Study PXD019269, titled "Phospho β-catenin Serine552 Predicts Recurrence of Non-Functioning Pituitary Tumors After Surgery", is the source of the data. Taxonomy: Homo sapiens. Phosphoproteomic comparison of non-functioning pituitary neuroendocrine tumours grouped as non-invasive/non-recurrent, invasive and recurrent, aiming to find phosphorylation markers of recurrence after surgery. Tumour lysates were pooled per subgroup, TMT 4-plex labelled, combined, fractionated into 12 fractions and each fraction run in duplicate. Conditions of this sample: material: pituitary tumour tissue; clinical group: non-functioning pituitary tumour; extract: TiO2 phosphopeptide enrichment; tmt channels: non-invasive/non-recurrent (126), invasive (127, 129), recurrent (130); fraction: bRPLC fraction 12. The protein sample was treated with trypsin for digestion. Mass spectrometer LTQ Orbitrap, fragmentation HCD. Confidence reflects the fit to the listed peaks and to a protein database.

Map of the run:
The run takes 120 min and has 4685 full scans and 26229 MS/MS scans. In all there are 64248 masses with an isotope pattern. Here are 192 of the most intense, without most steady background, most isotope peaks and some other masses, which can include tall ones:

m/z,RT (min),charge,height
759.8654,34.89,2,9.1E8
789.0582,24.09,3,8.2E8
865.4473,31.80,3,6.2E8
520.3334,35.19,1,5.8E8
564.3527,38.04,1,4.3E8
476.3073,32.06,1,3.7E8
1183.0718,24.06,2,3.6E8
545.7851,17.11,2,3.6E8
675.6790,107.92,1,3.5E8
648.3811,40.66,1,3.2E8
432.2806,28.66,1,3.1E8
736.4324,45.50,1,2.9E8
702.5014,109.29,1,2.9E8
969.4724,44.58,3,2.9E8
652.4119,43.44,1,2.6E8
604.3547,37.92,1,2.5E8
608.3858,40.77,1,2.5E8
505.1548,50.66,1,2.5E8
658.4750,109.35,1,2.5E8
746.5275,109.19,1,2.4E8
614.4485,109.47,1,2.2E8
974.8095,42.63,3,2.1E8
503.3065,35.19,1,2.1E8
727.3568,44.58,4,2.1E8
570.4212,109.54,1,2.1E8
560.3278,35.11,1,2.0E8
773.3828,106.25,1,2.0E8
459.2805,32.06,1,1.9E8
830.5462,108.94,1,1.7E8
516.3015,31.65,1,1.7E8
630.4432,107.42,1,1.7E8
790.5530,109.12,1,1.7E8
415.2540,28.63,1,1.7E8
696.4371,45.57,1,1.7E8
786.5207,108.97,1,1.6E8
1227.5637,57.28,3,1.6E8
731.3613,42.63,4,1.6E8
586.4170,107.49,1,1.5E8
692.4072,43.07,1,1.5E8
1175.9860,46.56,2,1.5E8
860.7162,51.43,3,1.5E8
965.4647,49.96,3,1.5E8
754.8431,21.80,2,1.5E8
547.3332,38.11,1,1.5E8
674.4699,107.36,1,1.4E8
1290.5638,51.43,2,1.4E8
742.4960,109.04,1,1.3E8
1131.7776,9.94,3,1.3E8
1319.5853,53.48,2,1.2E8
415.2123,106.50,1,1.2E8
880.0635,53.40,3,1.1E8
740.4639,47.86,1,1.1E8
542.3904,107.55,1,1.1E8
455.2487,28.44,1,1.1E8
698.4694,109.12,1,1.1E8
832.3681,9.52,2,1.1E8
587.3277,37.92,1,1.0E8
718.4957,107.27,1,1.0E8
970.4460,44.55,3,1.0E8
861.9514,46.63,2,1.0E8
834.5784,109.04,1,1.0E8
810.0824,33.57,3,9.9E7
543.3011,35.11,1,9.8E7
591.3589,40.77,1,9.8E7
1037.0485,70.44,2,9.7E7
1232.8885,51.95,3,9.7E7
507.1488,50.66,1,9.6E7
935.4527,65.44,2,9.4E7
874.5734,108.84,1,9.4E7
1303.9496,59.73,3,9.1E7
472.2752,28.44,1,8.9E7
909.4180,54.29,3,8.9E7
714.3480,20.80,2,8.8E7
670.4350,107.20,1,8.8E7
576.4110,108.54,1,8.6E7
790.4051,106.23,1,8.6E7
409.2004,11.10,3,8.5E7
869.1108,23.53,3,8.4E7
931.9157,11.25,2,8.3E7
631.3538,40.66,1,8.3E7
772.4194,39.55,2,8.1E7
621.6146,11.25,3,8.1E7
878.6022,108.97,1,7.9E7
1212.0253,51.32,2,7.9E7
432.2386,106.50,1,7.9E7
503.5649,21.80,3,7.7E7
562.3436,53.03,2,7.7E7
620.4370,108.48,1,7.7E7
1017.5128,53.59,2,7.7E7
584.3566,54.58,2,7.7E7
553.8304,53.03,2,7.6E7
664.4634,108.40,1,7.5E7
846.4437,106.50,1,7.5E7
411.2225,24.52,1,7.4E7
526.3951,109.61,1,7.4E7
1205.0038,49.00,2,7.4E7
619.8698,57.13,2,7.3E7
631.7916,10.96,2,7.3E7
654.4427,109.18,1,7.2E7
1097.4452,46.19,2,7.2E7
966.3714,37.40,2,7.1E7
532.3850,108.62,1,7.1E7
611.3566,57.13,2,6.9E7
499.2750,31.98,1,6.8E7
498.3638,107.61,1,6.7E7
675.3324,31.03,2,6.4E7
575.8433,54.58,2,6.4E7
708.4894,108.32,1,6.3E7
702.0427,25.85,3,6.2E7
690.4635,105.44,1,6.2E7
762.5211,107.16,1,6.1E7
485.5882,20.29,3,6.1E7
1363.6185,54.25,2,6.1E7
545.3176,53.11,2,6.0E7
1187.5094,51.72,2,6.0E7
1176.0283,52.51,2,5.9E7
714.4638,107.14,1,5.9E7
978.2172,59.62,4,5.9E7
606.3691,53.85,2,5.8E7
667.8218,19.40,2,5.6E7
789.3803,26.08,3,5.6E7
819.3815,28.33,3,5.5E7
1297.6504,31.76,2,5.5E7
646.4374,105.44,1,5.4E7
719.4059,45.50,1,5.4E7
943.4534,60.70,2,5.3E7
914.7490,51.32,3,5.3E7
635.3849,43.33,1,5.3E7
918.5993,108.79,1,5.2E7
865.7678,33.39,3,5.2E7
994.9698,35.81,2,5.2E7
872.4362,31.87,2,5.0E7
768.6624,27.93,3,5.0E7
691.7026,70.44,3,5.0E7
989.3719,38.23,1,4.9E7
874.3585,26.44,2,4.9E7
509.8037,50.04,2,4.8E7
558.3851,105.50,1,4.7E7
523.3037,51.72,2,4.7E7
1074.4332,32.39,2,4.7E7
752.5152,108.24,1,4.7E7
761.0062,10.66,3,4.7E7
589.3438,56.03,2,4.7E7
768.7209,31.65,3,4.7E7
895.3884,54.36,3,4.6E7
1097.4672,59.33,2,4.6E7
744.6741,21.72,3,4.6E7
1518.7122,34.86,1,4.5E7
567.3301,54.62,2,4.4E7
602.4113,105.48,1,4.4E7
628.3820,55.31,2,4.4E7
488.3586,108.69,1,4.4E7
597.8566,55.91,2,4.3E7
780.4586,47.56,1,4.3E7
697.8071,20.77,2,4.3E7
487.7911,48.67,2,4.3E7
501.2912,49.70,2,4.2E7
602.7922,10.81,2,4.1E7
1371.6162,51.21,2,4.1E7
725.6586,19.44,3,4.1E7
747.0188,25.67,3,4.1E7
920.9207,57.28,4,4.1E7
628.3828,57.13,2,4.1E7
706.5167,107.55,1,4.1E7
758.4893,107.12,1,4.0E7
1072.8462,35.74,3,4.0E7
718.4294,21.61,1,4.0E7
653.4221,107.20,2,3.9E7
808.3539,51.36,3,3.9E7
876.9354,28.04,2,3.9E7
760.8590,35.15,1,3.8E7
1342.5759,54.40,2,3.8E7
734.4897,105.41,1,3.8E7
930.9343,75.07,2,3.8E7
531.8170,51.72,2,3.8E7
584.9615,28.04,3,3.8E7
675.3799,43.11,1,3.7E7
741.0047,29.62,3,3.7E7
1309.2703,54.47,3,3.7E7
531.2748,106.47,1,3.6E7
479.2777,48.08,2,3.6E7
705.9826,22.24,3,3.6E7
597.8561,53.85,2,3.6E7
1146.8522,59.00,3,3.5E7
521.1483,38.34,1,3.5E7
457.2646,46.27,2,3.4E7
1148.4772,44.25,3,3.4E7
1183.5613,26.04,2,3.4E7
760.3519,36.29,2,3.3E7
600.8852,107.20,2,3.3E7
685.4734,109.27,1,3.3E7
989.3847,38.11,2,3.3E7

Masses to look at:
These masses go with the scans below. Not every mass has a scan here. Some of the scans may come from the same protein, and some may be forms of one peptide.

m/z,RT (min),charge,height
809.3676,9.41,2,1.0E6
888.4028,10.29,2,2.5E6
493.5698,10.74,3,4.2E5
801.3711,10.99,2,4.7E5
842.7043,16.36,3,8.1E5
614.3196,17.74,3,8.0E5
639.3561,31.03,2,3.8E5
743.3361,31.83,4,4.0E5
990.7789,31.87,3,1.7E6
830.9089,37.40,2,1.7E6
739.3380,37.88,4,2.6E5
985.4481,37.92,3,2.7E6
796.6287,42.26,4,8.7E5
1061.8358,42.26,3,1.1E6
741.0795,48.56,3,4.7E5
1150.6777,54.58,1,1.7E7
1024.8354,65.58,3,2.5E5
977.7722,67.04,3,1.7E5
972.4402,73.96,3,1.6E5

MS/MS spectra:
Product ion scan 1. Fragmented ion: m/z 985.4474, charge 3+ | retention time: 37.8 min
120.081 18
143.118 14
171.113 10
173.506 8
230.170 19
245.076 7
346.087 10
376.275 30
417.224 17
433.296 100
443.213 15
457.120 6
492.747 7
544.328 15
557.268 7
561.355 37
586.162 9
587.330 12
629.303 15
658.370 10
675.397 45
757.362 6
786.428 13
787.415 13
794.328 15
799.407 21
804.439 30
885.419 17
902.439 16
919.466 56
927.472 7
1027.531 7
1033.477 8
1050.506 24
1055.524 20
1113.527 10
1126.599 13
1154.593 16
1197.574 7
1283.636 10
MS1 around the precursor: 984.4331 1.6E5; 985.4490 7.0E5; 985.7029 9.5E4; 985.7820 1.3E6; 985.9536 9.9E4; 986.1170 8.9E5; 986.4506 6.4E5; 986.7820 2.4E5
Rank 1: VAPYRPDQQVEEDDDFMDENQGK[TMT6plex], 0.99
Protein: Transcription elongation factor SPT6 (SUPT6H, Q7KZ85)
Fragment matches: 433.296 -> y2, 919.466 -> y6, 675.397 -> y4, 561.355 -> y3, 804.439 -> y5, 376.275 -> y1, 1050.506 -> y7, 799.407 -> b7, 1055.524 -> b9, 230.170 -> cleaved tag, 120.081 -> Imm-F, 417.224 -> int(PYR), 902.439 -> y6-NH3, 1154.593 -> b10, 629.303 -> int(PYRPD), 544.328 -> y3-NH3, 143.118 -> a2, 1126.599 -> a10, 787.415 -> y5-NH3, 786.428 -> y5-H2O, 587.330 -> b5, 658.370 -> y4-NH3, 171.113 -> b2, 1283.636 -> b11, 346.087 -> int(DDD), 1033.477 -> y7-NH3, 1027.531 -> a9, 245.076 -> int(ED), 1197.574 -> y8, 927.472 -> b8, 757.362 -> int(PYRPDQ)

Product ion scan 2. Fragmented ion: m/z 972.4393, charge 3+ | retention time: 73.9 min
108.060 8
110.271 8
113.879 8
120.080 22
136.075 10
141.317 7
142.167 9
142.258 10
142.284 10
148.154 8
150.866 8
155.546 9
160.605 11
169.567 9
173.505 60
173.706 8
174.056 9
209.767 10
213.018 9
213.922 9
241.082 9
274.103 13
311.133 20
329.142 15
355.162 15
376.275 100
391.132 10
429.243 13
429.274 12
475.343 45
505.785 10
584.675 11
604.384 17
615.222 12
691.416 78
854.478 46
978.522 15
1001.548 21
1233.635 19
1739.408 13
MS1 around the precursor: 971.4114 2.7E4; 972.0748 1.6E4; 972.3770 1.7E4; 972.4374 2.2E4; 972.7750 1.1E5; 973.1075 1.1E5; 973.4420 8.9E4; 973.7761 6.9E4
Rank 1: [Acetyl]-AASGESGTSGGGGSTEEAFMTFYSEVK[TMT6plex], 0.90
Protein: DnaJ homolog subfamily C member 8 (DNAJC8, O75937)
Fragment matches: 376.275 -> y1, 691.416 -> y4, 854.478 -> y5, 475.343 -> y2, 120.080 -> Imm-F, 1001.548 -> y6, 311.133 -> b4-H2O, 1233.635 -> y8, 604.384 -> y3, 329.142 -> b4, 274.103 -> int(SGE), 136.075 -> Imm-Y

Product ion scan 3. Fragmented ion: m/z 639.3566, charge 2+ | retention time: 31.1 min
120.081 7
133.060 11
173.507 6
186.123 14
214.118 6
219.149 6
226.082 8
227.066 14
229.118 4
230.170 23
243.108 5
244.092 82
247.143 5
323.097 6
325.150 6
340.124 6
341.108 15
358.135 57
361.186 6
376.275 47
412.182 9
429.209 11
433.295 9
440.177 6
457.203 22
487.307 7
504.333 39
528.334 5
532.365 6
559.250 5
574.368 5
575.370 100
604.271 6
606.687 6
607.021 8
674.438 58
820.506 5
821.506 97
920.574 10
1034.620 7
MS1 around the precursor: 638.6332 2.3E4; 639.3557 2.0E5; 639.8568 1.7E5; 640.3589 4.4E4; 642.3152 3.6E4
Rank 1: DQNVFVAQK[TMT6plex], 0.99
Protein: Collagen alpha-3(VI) chain (COL6A3, P12111)
Fragment matches: 575.370 -> y3, 821.506 -> y5, 244.092 -> b2, 674.438 -> y4, 358.135 -> b3, 376.275 -> y1, 504.333 -> y2, 230.170 -> cleaved tag, 457.203 -> b4, 341.108 -> b3-NH3, 227.066 -> b2-NH3, 186.123 -> int(NV-CO), 429.209 -> a4, 920.574 -> y6, 226.082 -> b2-H2O, 1034.620 -> y7, 120.081 -> Imm-F, 487.307 -> y2-NH3, 440.177 -> b4-NH3, 214.118 -> int(NV), 219.149 -> int(VF-CO), 340.124 -> b3-H2O, 604.271 -> b5, 361.186 -> int(NVF), 247.143 -> int(VF), 243.108 -> int(QN)

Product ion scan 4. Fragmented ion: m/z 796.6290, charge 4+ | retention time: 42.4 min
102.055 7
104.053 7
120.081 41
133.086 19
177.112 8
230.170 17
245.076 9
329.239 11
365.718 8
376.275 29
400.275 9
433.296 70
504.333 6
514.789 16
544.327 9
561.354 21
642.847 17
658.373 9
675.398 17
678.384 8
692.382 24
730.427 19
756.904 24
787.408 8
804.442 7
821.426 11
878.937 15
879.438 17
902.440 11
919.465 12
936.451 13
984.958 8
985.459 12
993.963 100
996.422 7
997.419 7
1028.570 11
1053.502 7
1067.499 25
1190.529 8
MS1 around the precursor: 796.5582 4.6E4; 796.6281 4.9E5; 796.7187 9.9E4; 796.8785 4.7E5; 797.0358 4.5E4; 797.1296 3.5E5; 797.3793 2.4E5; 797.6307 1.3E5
Relative to scan 1, the neutral mass is about 229.17 Da heavier. The peaks in common include that scan's y1, y2, y3, y4, y5 and y6. Shifted by that mass: that scan's b2 to 400.275, b7 to 1028.570.
Rank 1: [TMT6plex]-VAPYRPDQQVEEDDDFMDENQGK[TMT6plex], 0.99
Protein: Transcription elongation factor SPT6 (SUPT6H, Q7KZ85)
Fragment matches: 993.963 -> b15^2+, 433.296 -> y2, 120.081 -> Imm-F, 376.275 -> y1, 1067.499 -> b16^2+, 756.904 -> b11^2+, 692.382 -> b10^2+, 561.354 -> y3, 230.170 -> cleaved tag, 879.438 -> b13^2+ M+1, 642.847 -> b9^2+, 675.398 -> y4, 514.789 -> b7^2+, 878.937 -> b13^2+, 936.451 -> b14^2+, 919.465 -> y6, 985.459 -> b15-NH3^2+, 329.239 -> b1, 821.426 -> b12^2+, 902.440 -> y6-NH3, 1028.570 -> b7, 245.076 -> int(ED), 400.275 -> b2, 544.327 -> y3-NH3, 658.373 -> y4-NH3, 984.958 -> b15-H2O^2+, 787.408 -> y5-NH3, 1190.529 -> b18^2+, 102.055 -> Imm-E, 804.442 -> y5, 104.053 -> Imm-M

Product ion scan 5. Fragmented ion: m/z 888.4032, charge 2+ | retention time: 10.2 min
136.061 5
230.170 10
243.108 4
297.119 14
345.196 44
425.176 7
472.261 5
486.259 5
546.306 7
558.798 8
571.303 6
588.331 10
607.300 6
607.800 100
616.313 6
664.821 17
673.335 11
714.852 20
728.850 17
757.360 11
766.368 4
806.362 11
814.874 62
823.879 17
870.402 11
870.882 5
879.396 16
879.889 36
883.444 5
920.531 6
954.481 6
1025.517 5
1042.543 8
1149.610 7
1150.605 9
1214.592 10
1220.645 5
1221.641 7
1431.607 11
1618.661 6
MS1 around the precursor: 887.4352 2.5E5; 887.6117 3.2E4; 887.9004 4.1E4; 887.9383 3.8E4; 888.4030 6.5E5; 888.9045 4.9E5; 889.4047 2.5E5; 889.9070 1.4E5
Rank 1: [TMT6plex]-DSRPSQAAGDNQGDE, 0.99
Protein: Thyroid hormone receptor-associated protein 3 (THRAP3, Q9Y2W1)
Fragment matches: 607.800 -> b10^2+, 814.874 -> b14^2+, 345.196 -> b1, 879.889 -> precursor-NH3^2+, 664.821 -> b11^2+, 728.850 -> b12^2+, 879.396 -> precursor-H2O^2+, 757.360 -> b13^2+, 806.362 -> b14-NH3^2+, 1431.607 -> y14, 588.331 -> b3, 1214.592 -> b10, 230.170 -> cleaved tag, 1042.543 -> b8, 954.481 -> b7-NH3, 571.303 -> b3-NH3, 1025.517 -> b8-NH3, 486.259 -> b7^2+, 883.444 -> b6-NH3, 243.108 -> int(NQ)

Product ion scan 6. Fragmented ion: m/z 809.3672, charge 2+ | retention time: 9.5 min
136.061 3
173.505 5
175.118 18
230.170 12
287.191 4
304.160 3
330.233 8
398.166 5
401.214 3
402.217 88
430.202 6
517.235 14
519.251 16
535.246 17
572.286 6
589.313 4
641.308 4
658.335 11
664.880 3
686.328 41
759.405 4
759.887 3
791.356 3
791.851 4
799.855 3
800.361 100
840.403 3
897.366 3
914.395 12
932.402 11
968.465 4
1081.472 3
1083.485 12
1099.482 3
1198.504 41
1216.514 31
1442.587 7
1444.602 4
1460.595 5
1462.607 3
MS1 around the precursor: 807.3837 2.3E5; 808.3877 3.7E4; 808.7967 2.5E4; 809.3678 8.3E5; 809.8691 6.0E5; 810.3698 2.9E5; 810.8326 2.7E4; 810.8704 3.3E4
Rank 1: no peptide assigned

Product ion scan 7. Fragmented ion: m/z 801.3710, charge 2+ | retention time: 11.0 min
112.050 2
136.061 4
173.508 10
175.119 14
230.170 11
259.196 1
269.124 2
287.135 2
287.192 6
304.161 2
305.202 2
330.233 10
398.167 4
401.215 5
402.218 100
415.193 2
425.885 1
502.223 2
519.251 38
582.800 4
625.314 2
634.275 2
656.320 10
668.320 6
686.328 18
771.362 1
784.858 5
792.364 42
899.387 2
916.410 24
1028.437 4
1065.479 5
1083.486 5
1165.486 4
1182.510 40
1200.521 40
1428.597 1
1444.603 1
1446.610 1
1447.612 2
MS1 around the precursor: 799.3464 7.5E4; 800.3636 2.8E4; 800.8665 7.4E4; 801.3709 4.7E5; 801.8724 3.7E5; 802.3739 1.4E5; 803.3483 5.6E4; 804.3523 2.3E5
Rank 1: [TMT6plex]-GDP[Oxidation]GNPGQDSQER, 0.70
Protein: Collagen alpha-3(VI) chain (COL6A3, P12111), if the peptide is right
Fragment matches: 402.218 -> b2, 792.364 -> precursor-H2O^2+, 1200.521 -> y11, 1182.510 -> y11-H2O, 519.251 -> y4, 916.410 -> y8, 686.328 -> b5, 175.119 -> y1, 230.170 -> cleaved tag, 287.192 -> b1, 668.320 -> b5-H2O, 1083.486 -> b9, 1065.479 -> b9-H2O, 398.167 -> int(PGQD), 287.135 -> y2-NH3, 634.275 -> y5, 304.161 -> y2, 899.387 -> y8-NH3, 269.124 -> int(GNP), 415.193 -> y3-NH3, 502.223 -> y4-NH3, 259.196 -> a1

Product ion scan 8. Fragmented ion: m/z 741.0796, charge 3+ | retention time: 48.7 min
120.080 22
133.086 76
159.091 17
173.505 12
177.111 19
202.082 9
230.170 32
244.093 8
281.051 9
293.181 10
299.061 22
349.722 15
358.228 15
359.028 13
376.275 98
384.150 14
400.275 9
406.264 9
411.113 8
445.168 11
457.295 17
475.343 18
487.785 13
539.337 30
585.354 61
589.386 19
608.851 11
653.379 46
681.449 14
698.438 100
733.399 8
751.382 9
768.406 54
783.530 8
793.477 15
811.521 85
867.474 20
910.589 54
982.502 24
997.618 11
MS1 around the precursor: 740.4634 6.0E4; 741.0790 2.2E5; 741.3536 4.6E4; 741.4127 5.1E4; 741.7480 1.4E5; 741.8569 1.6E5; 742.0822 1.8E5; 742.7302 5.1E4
Rank 1: [TMT6plex]-QVQLLVSNQDVDNYK[TMT6plex], 0.99
Protein: Inositol 1,4,5-trisphosphate-gated calcium channel ITPR2 (ITPR2, Q14571)
Fragment matches: 698.438 -> b4, 376.275 -> y1, 811.521 -> b5, 585.354 -> b3, 910.589 -> b6, 768.406 -> y4, 653.379 -> y3, 230.170 -> cleaved tag, 539.337 -> y2, 982.502 -> y6, 867.474 -> y5, 457.295 -> b2, 358.228 -> b1, 445.168 -> int(SNQD), 997.618 -> b7, 202.082 -> int(SN), 751.382 -> y4-NH3, 244.093 -> int(QD), 783.530 -> a5

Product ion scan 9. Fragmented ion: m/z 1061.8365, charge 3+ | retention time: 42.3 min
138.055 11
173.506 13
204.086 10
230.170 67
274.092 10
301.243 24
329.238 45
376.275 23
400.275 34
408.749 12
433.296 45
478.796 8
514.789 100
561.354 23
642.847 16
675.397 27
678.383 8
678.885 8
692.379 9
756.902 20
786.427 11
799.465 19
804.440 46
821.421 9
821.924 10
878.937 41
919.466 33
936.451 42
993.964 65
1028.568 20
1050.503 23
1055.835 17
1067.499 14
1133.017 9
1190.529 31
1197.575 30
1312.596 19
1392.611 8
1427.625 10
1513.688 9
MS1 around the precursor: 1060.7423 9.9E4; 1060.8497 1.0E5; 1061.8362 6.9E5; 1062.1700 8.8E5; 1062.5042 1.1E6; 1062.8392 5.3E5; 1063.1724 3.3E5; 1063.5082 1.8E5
Same neutral mass as scan 4, in a different charge state and at about the same time. The peaks in common include that scan's b16^2+, b18^2+, y1, y2, y3, y4, y5 and y6.
Rank 1: [TMT6plex]-VAPYRPDQQVEEDDDFMDENQGK[TMT6plex], 0.99
Protein: Transcription elongation factor SPT6 (SUPT6H, Q7KZ85)
Fragment matches: 514.789 -> b7^2+, 230.170 -> cleaved tag, 993.964 -> b15^2+, 804.440 -> y5, 329.238 -> b1, 433.296 -> y2, 936.451 -> b14^2+, 878.937 -> b13^2+, 400.275 -> b2, 919.466 -> y6, 1190.529 -> b18^2+, 1197.575 -> y8, 675.397 -> y4, 301.243 -> a1, 376.275 -> y1, 1050.503 -> y7, 561.354 -> y3, 1028.568 -> b7, 756.902 -> b11^2+, 799.465 -> b5-NH3, 1312.596 -> y9, 1055.835 -> precursor-H2O^3+, 642.847 -> b9^2+, 1067.499 -> b16^2+, 408.749 -> b5^2+, 786.427 -> y5-H2O, 1427.625 -> y10, 821.924 -> b12^2+ M+1, 692.379 -> b10^2+, 1133.017 -> b17^2+, 821.421 -> b12^2+, 1392.611 -> y21^2+

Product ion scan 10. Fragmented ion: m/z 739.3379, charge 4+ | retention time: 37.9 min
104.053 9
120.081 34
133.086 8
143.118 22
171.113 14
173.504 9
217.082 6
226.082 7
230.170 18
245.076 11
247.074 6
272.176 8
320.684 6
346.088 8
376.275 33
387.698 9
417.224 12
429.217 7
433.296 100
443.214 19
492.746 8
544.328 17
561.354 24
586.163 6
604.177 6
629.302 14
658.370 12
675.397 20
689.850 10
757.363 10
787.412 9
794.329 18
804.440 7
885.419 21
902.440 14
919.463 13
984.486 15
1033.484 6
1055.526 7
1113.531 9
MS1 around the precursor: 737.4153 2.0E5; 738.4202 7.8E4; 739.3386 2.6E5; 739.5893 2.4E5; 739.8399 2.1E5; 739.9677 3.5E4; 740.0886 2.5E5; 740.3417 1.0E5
Same neutral mass as scan 1, at another charge and at about the same time. Shared peaks include that scan's b2, b9, y1, y2, y3, y4, y5 and y6.
Rank 1: VAPYRPDQQVEEDDDFMDENQGK[TMT6plex], 0.90
Protein: Transcription elongation factor SPT6 (SUPT6H, Q7KZ85)
Fragment matches: 433.296 -> y2, 120.081 -> Imm-F, 376.275 -> y1, 561.354 -> y3, 143.118 -> a2, 675.397 -> y4, 230.170 -> cleaved tag, 544.328 -> y3-NH3, 171.113 -> b2, 902.440 -> y6-NH3, 629.302 -> int(PYRPD), 919.463 -> y6, 658.370 -> y4-NH3, 417.224 -> int(PYR), 245.076 -> int(ED), 757.363 -> int(PYRPDQ), 787.412 -> y5-NH3, 104.053 -> Imm-M, 346.088 -> int(DDD), 1055.526 -> b9, 804.440 -> y5, 217.082 -> int(ED-CO), 1033.484 -> y7-NH3, 247.074 -> int(MD)

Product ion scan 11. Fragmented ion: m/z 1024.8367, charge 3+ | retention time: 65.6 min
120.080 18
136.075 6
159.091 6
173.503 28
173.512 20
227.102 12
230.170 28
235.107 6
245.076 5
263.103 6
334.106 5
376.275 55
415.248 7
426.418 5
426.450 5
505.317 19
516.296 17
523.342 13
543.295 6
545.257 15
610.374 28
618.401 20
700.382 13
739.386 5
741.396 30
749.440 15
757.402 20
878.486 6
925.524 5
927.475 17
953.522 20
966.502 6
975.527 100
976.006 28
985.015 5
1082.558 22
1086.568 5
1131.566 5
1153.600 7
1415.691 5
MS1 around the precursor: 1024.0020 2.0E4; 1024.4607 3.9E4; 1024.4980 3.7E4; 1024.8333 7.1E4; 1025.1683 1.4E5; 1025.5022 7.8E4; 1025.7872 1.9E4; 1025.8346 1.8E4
Rank 1: [TMT6plex]-ANTPSGPVEAFDFDEYQPEMLEK[TMT6plex], 0.99
Protein: Collagen alpha-3(VI) chain (COL6A3, P12111)
Fragment matches: 975.527 -> y6, 376.275 -> y1, 230.170 -> cleaved tag, 1082.558 -> b9, 953.522 -> b8, 618.401 -> y3, 757.402 -> b6, 505.317 -> y2, 120.080 -> Imm-F, 516.296 -> b3, 749.440 -> y4, 700.382 -> b5, 227.102 -> int(PE), 1153.600 -> b10, 415.248 -> b2, 136.075 -> Imm-Y, 235.107 -> int(FD-CO), 878.486 -> y5, 543.295 -> y7-H2O^2+, 263.103 -> int(FD), 1415.691 -> b12, 925.524 -> a8, 739.386 -> b6-H2O, 245.076 -> int(DE), 1086.568 -> y7-NH3

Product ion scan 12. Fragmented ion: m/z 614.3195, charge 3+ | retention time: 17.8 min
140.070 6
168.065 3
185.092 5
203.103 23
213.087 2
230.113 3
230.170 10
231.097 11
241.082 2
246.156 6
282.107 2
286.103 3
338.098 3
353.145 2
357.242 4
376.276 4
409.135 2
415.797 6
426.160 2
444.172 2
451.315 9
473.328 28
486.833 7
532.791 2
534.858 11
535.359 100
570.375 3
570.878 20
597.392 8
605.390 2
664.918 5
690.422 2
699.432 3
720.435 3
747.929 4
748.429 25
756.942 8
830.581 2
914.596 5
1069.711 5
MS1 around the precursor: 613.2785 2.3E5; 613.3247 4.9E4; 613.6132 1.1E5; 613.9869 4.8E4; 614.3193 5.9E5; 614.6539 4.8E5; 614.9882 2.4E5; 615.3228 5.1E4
Rank 1: [TMT6plex]-HSAAATALPLS[Phospho]HGAAR via the M+1 peak, 0.25; [TMT6plex]-HS[Phospho]AAATALPLSHGAAR via the M+1 peak, 0.10; [TMT6plex]-HSAAAT[Phospho]ALPLSHGAAR via the M+1 peak, 0.10; [TMT6plex]-PNS[Phospho]SALETLGGEK[TMT6plex], 0.10
Protein: GRB10-interacting GYF protein 1 (GIGYF1, O75420), if the peptide is right
Fragment matches (top candidate): 230.170 -> cleaved tag, 246.156 -> y2

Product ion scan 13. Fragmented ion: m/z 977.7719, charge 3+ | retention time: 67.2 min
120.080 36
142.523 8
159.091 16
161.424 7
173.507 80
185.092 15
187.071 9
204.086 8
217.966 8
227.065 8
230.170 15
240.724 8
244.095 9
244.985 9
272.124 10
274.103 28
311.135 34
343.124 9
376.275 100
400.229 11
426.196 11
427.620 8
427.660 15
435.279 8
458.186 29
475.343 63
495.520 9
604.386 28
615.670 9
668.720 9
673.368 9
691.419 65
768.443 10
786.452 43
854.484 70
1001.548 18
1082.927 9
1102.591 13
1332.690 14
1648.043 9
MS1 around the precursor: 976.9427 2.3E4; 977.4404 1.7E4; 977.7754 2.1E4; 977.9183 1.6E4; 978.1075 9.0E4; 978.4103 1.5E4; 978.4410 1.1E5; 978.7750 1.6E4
Compared with scan 2, this peptide measures about 16.00 Da heavier. Recurring here: that scan's y1, y2, y3, y4, y5 and y6.
Rank 1: [Acetyl]-AASGESGTSGGGGSTEEAFM[Oxidation]TFYSEVK[TMT6plex], 0.90
Protein: DnaJ homolog subfamily C member 8 (DNAJC8, O75937)
Fragment matches: 376.275 -> y1, 854.484 -> y5, 691.419 -> y4, 475.343 -> y2, 120.080 -> Imm-F, 311.135 -> b4-H2O, 458.186 -> b5, 604.386 -> y3, 274.103 -> int(SGE), 1001.548 -> y6, 230.170 -> cleaved tag, 185.092 -> b2, 1102.591 -> y7, 272.124 -> b3, 187.071 -> int(GE)

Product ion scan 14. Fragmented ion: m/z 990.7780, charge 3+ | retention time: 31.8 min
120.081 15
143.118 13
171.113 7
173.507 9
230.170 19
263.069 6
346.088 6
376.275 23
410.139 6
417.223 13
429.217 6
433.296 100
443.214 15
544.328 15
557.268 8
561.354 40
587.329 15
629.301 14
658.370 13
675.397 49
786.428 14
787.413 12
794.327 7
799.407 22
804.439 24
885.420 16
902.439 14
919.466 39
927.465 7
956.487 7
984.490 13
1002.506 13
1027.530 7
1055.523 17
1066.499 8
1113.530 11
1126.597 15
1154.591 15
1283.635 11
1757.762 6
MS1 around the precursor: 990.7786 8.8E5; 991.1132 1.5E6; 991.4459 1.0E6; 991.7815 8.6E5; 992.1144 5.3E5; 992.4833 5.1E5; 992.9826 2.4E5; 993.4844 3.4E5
Against scan 10, the neutral mass is about 15.99 Da heavier. Recurring here: scan 10's b2, b9, y1, y2, y3, y4, y5 and y6.
Rank 1: VAPYRPDQQVEEDDDFM[Oxidation]DENQGK[TMT6plex], 0.99
Protein: Transcription elongation factor SPT6 (SUPT6H, Q7KZ85)
Fragment matches: 433.296 -> y2, 675.397 -> y4, 561.354 -> y3, 919.466 -> y6, 804.439 -> y5, 376.275 -> y1, 799.407 -> b7, 230.170 -> cleaved tag, 1055.523 -> b9, 1154.591 -> b10, 120.081 -> Imm-F, 587.329 -> b5, 544.328 -> y3-NH3, 1126.597 -> a10, 629.301 -> int(PYRPD), 786.428 -> y5-H2O, 902.439 -> y6-NH3, 417.223 -> int(PYR), 1002.506 -> y7-CH4SO, 658.370 -> y4-NH3, 143.118 -> a2, 787.413 -> y5-NH3, 1283.635 -> b11, 1066.499 -> y7, 1027.530 -> a9, 171.113 -> b2, 927.465 -> b8, 410.139 -> int(DFM[Oxidation]), 263.069 -> int(M[Oxidation]D), 346.088 -> int(DDD), 1757.762 -> b15

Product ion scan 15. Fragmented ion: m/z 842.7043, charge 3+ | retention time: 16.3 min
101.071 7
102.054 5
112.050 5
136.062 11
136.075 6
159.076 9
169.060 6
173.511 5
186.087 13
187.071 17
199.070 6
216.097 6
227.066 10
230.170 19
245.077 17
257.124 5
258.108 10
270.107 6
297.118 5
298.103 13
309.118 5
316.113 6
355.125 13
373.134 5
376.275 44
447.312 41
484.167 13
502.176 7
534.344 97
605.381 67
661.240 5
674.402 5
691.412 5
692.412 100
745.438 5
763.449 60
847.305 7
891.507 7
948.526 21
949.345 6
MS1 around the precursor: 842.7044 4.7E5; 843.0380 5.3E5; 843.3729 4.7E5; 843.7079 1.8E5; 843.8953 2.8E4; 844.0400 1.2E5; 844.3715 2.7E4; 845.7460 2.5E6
Rank 1: EDAGEYEC[Carbamidomethyl]HASNSQGQASASAK[TMT6plex], 0.99
Protein: Insulin-like growth factor-binding protein 7 (IGFBP7, Q16270)
Fragment matches: 692.412 -> y5, 534.344 -> y3, 605.381 -> y4, 763.449 -> y6, 376.275 -> y1, 447.312 -> y2, 948.526 -> y8, 230.170 -> cleaved tag, 187.071 -> int(DA), 245.077 -> b2, 298.103 -> b3-H2O, 355.125 -> b4-H2O, 186.087 -> int(QG), 484.167 -> b5-H2O, 258.108 -> int(AGE), 227.066 -> b2-H2O, 159.076 -> int(AS), 101.071 -> Imm-Q, 891.507 -> y7, 502.176 -> b5, 136.075 -> Imm-Y, 316.113 -> b3, 216.097 -> int(SQ), 373.134 -> b4, 257.124 -> int(GQA), 674.402 -> y5-H2O, 745.438 -> y6-H2O, 102.054 -> a1

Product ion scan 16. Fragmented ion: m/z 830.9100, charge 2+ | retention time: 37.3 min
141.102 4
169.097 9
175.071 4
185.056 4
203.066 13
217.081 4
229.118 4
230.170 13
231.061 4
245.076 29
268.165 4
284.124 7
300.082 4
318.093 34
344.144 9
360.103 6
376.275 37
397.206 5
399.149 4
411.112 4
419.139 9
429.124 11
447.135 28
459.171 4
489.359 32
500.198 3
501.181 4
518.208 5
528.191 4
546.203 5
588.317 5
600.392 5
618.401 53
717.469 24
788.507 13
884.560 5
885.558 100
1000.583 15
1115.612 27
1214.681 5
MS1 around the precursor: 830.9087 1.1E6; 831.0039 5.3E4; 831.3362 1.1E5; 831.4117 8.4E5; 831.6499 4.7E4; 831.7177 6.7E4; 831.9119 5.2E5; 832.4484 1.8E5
Rank 1: SDDEVDDPAVELK[TMT6plex], 0.99
Protein: Collagen alpha-3(VI) chain (COL6A3, P12111)
Fragment matches: 885.558 -> y6, 618.401 -> y3, 376.275 -> y1, 318.093 -> b3, 489.359 -> y2, 245.076 -> int(DE), 447.135 -> b4, 1115.612 -> y8, 717.469 -> y4, 1000.583 -> y7, 788.507 -> y5, 230.170 -> cleaved tag, 203.066 -> b2, 429.124 -> b4-H2O, 344.144 -> int(DEV), 169.097 -> int(PA), 419.139 -> a4, 284.124 -> int(DPA), 360.103 -> int(DDE), 518.208 -> a5, 600.392 -> y3-H2O, 546.203 -> b5, 397.206 -> int(PAVE), 1214.681 -> y9, 459.171 -> int(DDEV), 268.165 -> int(PAV), 300.082 -> b3-H2O, 217.081 -> int(DE-CO), 231.061 -> int(DD), 528.191 -> b5-H2O, 185.056 -> b2-H2O, 229.118 -> int(EV), 141.102 -> int(PA-CO), 175.071 -> a2, 399.149 -> int(DDPA)

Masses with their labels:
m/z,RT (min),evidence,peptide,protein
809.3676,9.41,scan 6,not assigned,-
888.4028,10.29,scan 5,[TMT6plex]-DSRPSQAAGDNQGDE,THRAP3
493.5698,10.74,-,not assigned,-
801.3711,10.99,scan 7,[TMT6plex]-GDP[Oxidation]GNPGQDSQER (uncertain),"COL6A3, if the peptide is right"
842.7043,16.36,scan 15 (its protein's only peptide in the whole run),EDAGEYEC[Carbamidomethyl]HASNSQGQASASAK[TMT6plex],IGFBP7 (rests on one peptide)
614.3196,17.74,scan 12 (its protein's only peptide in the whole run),[TMT6plex]-HSAAATALPLS[Phospho]HGAAR via the M+1 peak (only a guess),"GIGYF1, if the peptide is right (rests on one peptide)"
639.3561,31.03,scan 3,DQNVFVAQK[TMT6plex],COL6A3
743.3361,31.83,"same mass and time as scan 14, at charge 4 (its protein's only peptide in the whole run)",VAPYRPDQQVEEDDDFM[Oxidation]DENQGK[TMT6plex],SUPT6H (rests on one peptide)
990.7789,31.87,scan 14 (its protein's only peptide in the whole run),VAPYRPDQQVEEDDDFM[Oxidation]DENQGK[TMT6plex],SUPT6H (rests on one peptide)
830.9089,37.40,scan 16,SDDEVDDPAVELK[TMT6plex],COL6A3
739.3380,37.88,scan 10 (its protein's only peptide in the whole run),VAPYRPDQQVEEDDDFMDENQGK[TMT6plex],SUPT6H (rests on one peptide)
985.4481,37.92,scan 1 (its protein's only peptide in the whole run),VAPYRPDQQVEEDDDFMDENQGK[TMT6plex],SUPT6H (rests on one peptide)
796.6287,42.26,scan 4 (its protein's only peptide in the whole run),[TMT6plex]-VAPYRPDQQVEEDDDFMDENQGK[TMT6plex],SUPT6H (rests on one peptide)
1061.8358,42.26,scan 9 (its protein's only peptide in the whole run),[TMT6plex]-VAPYRPDQQVEEDDDFMDENQGK[TMT6plex],SUPT6H (rests on one peptide)
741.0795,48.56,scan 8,[TMT6plex]-QVQLLVSNQDVDNYK[TMT6plex],ITPR2
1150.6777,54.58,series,"likely an ethoxylated polymer, in a series with steps of C2H4O",-
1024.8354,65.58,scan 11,[TMT6plex]-ANTPSGPVEAFDFDEYQPEMLEK[TMT6plex],COL6A3
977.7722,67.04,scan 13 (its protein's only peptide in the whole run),[Acetyl]-AASGESGTSGGGGSTEEAFM[Oxidation]TFYSEVK[TMT6plex],DNAJC8 (rests on one peptide)
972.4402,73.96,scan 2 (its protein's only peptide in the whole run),[Acetyl]-AASGESGTSGGGGSTEEAFMTFYSEVK[TMT6plex],DNAJC8 (rests on one peptide)

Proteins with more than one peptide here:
- Scans 3, 11 and 16: 3 peptides of Collagen alpha-3(VI) chain (COL6A3, P12111). These scans cover residues 1348-1360, 1848-1856 and 1891-1913 of its 3177 residues. Scan 7 may belong here too.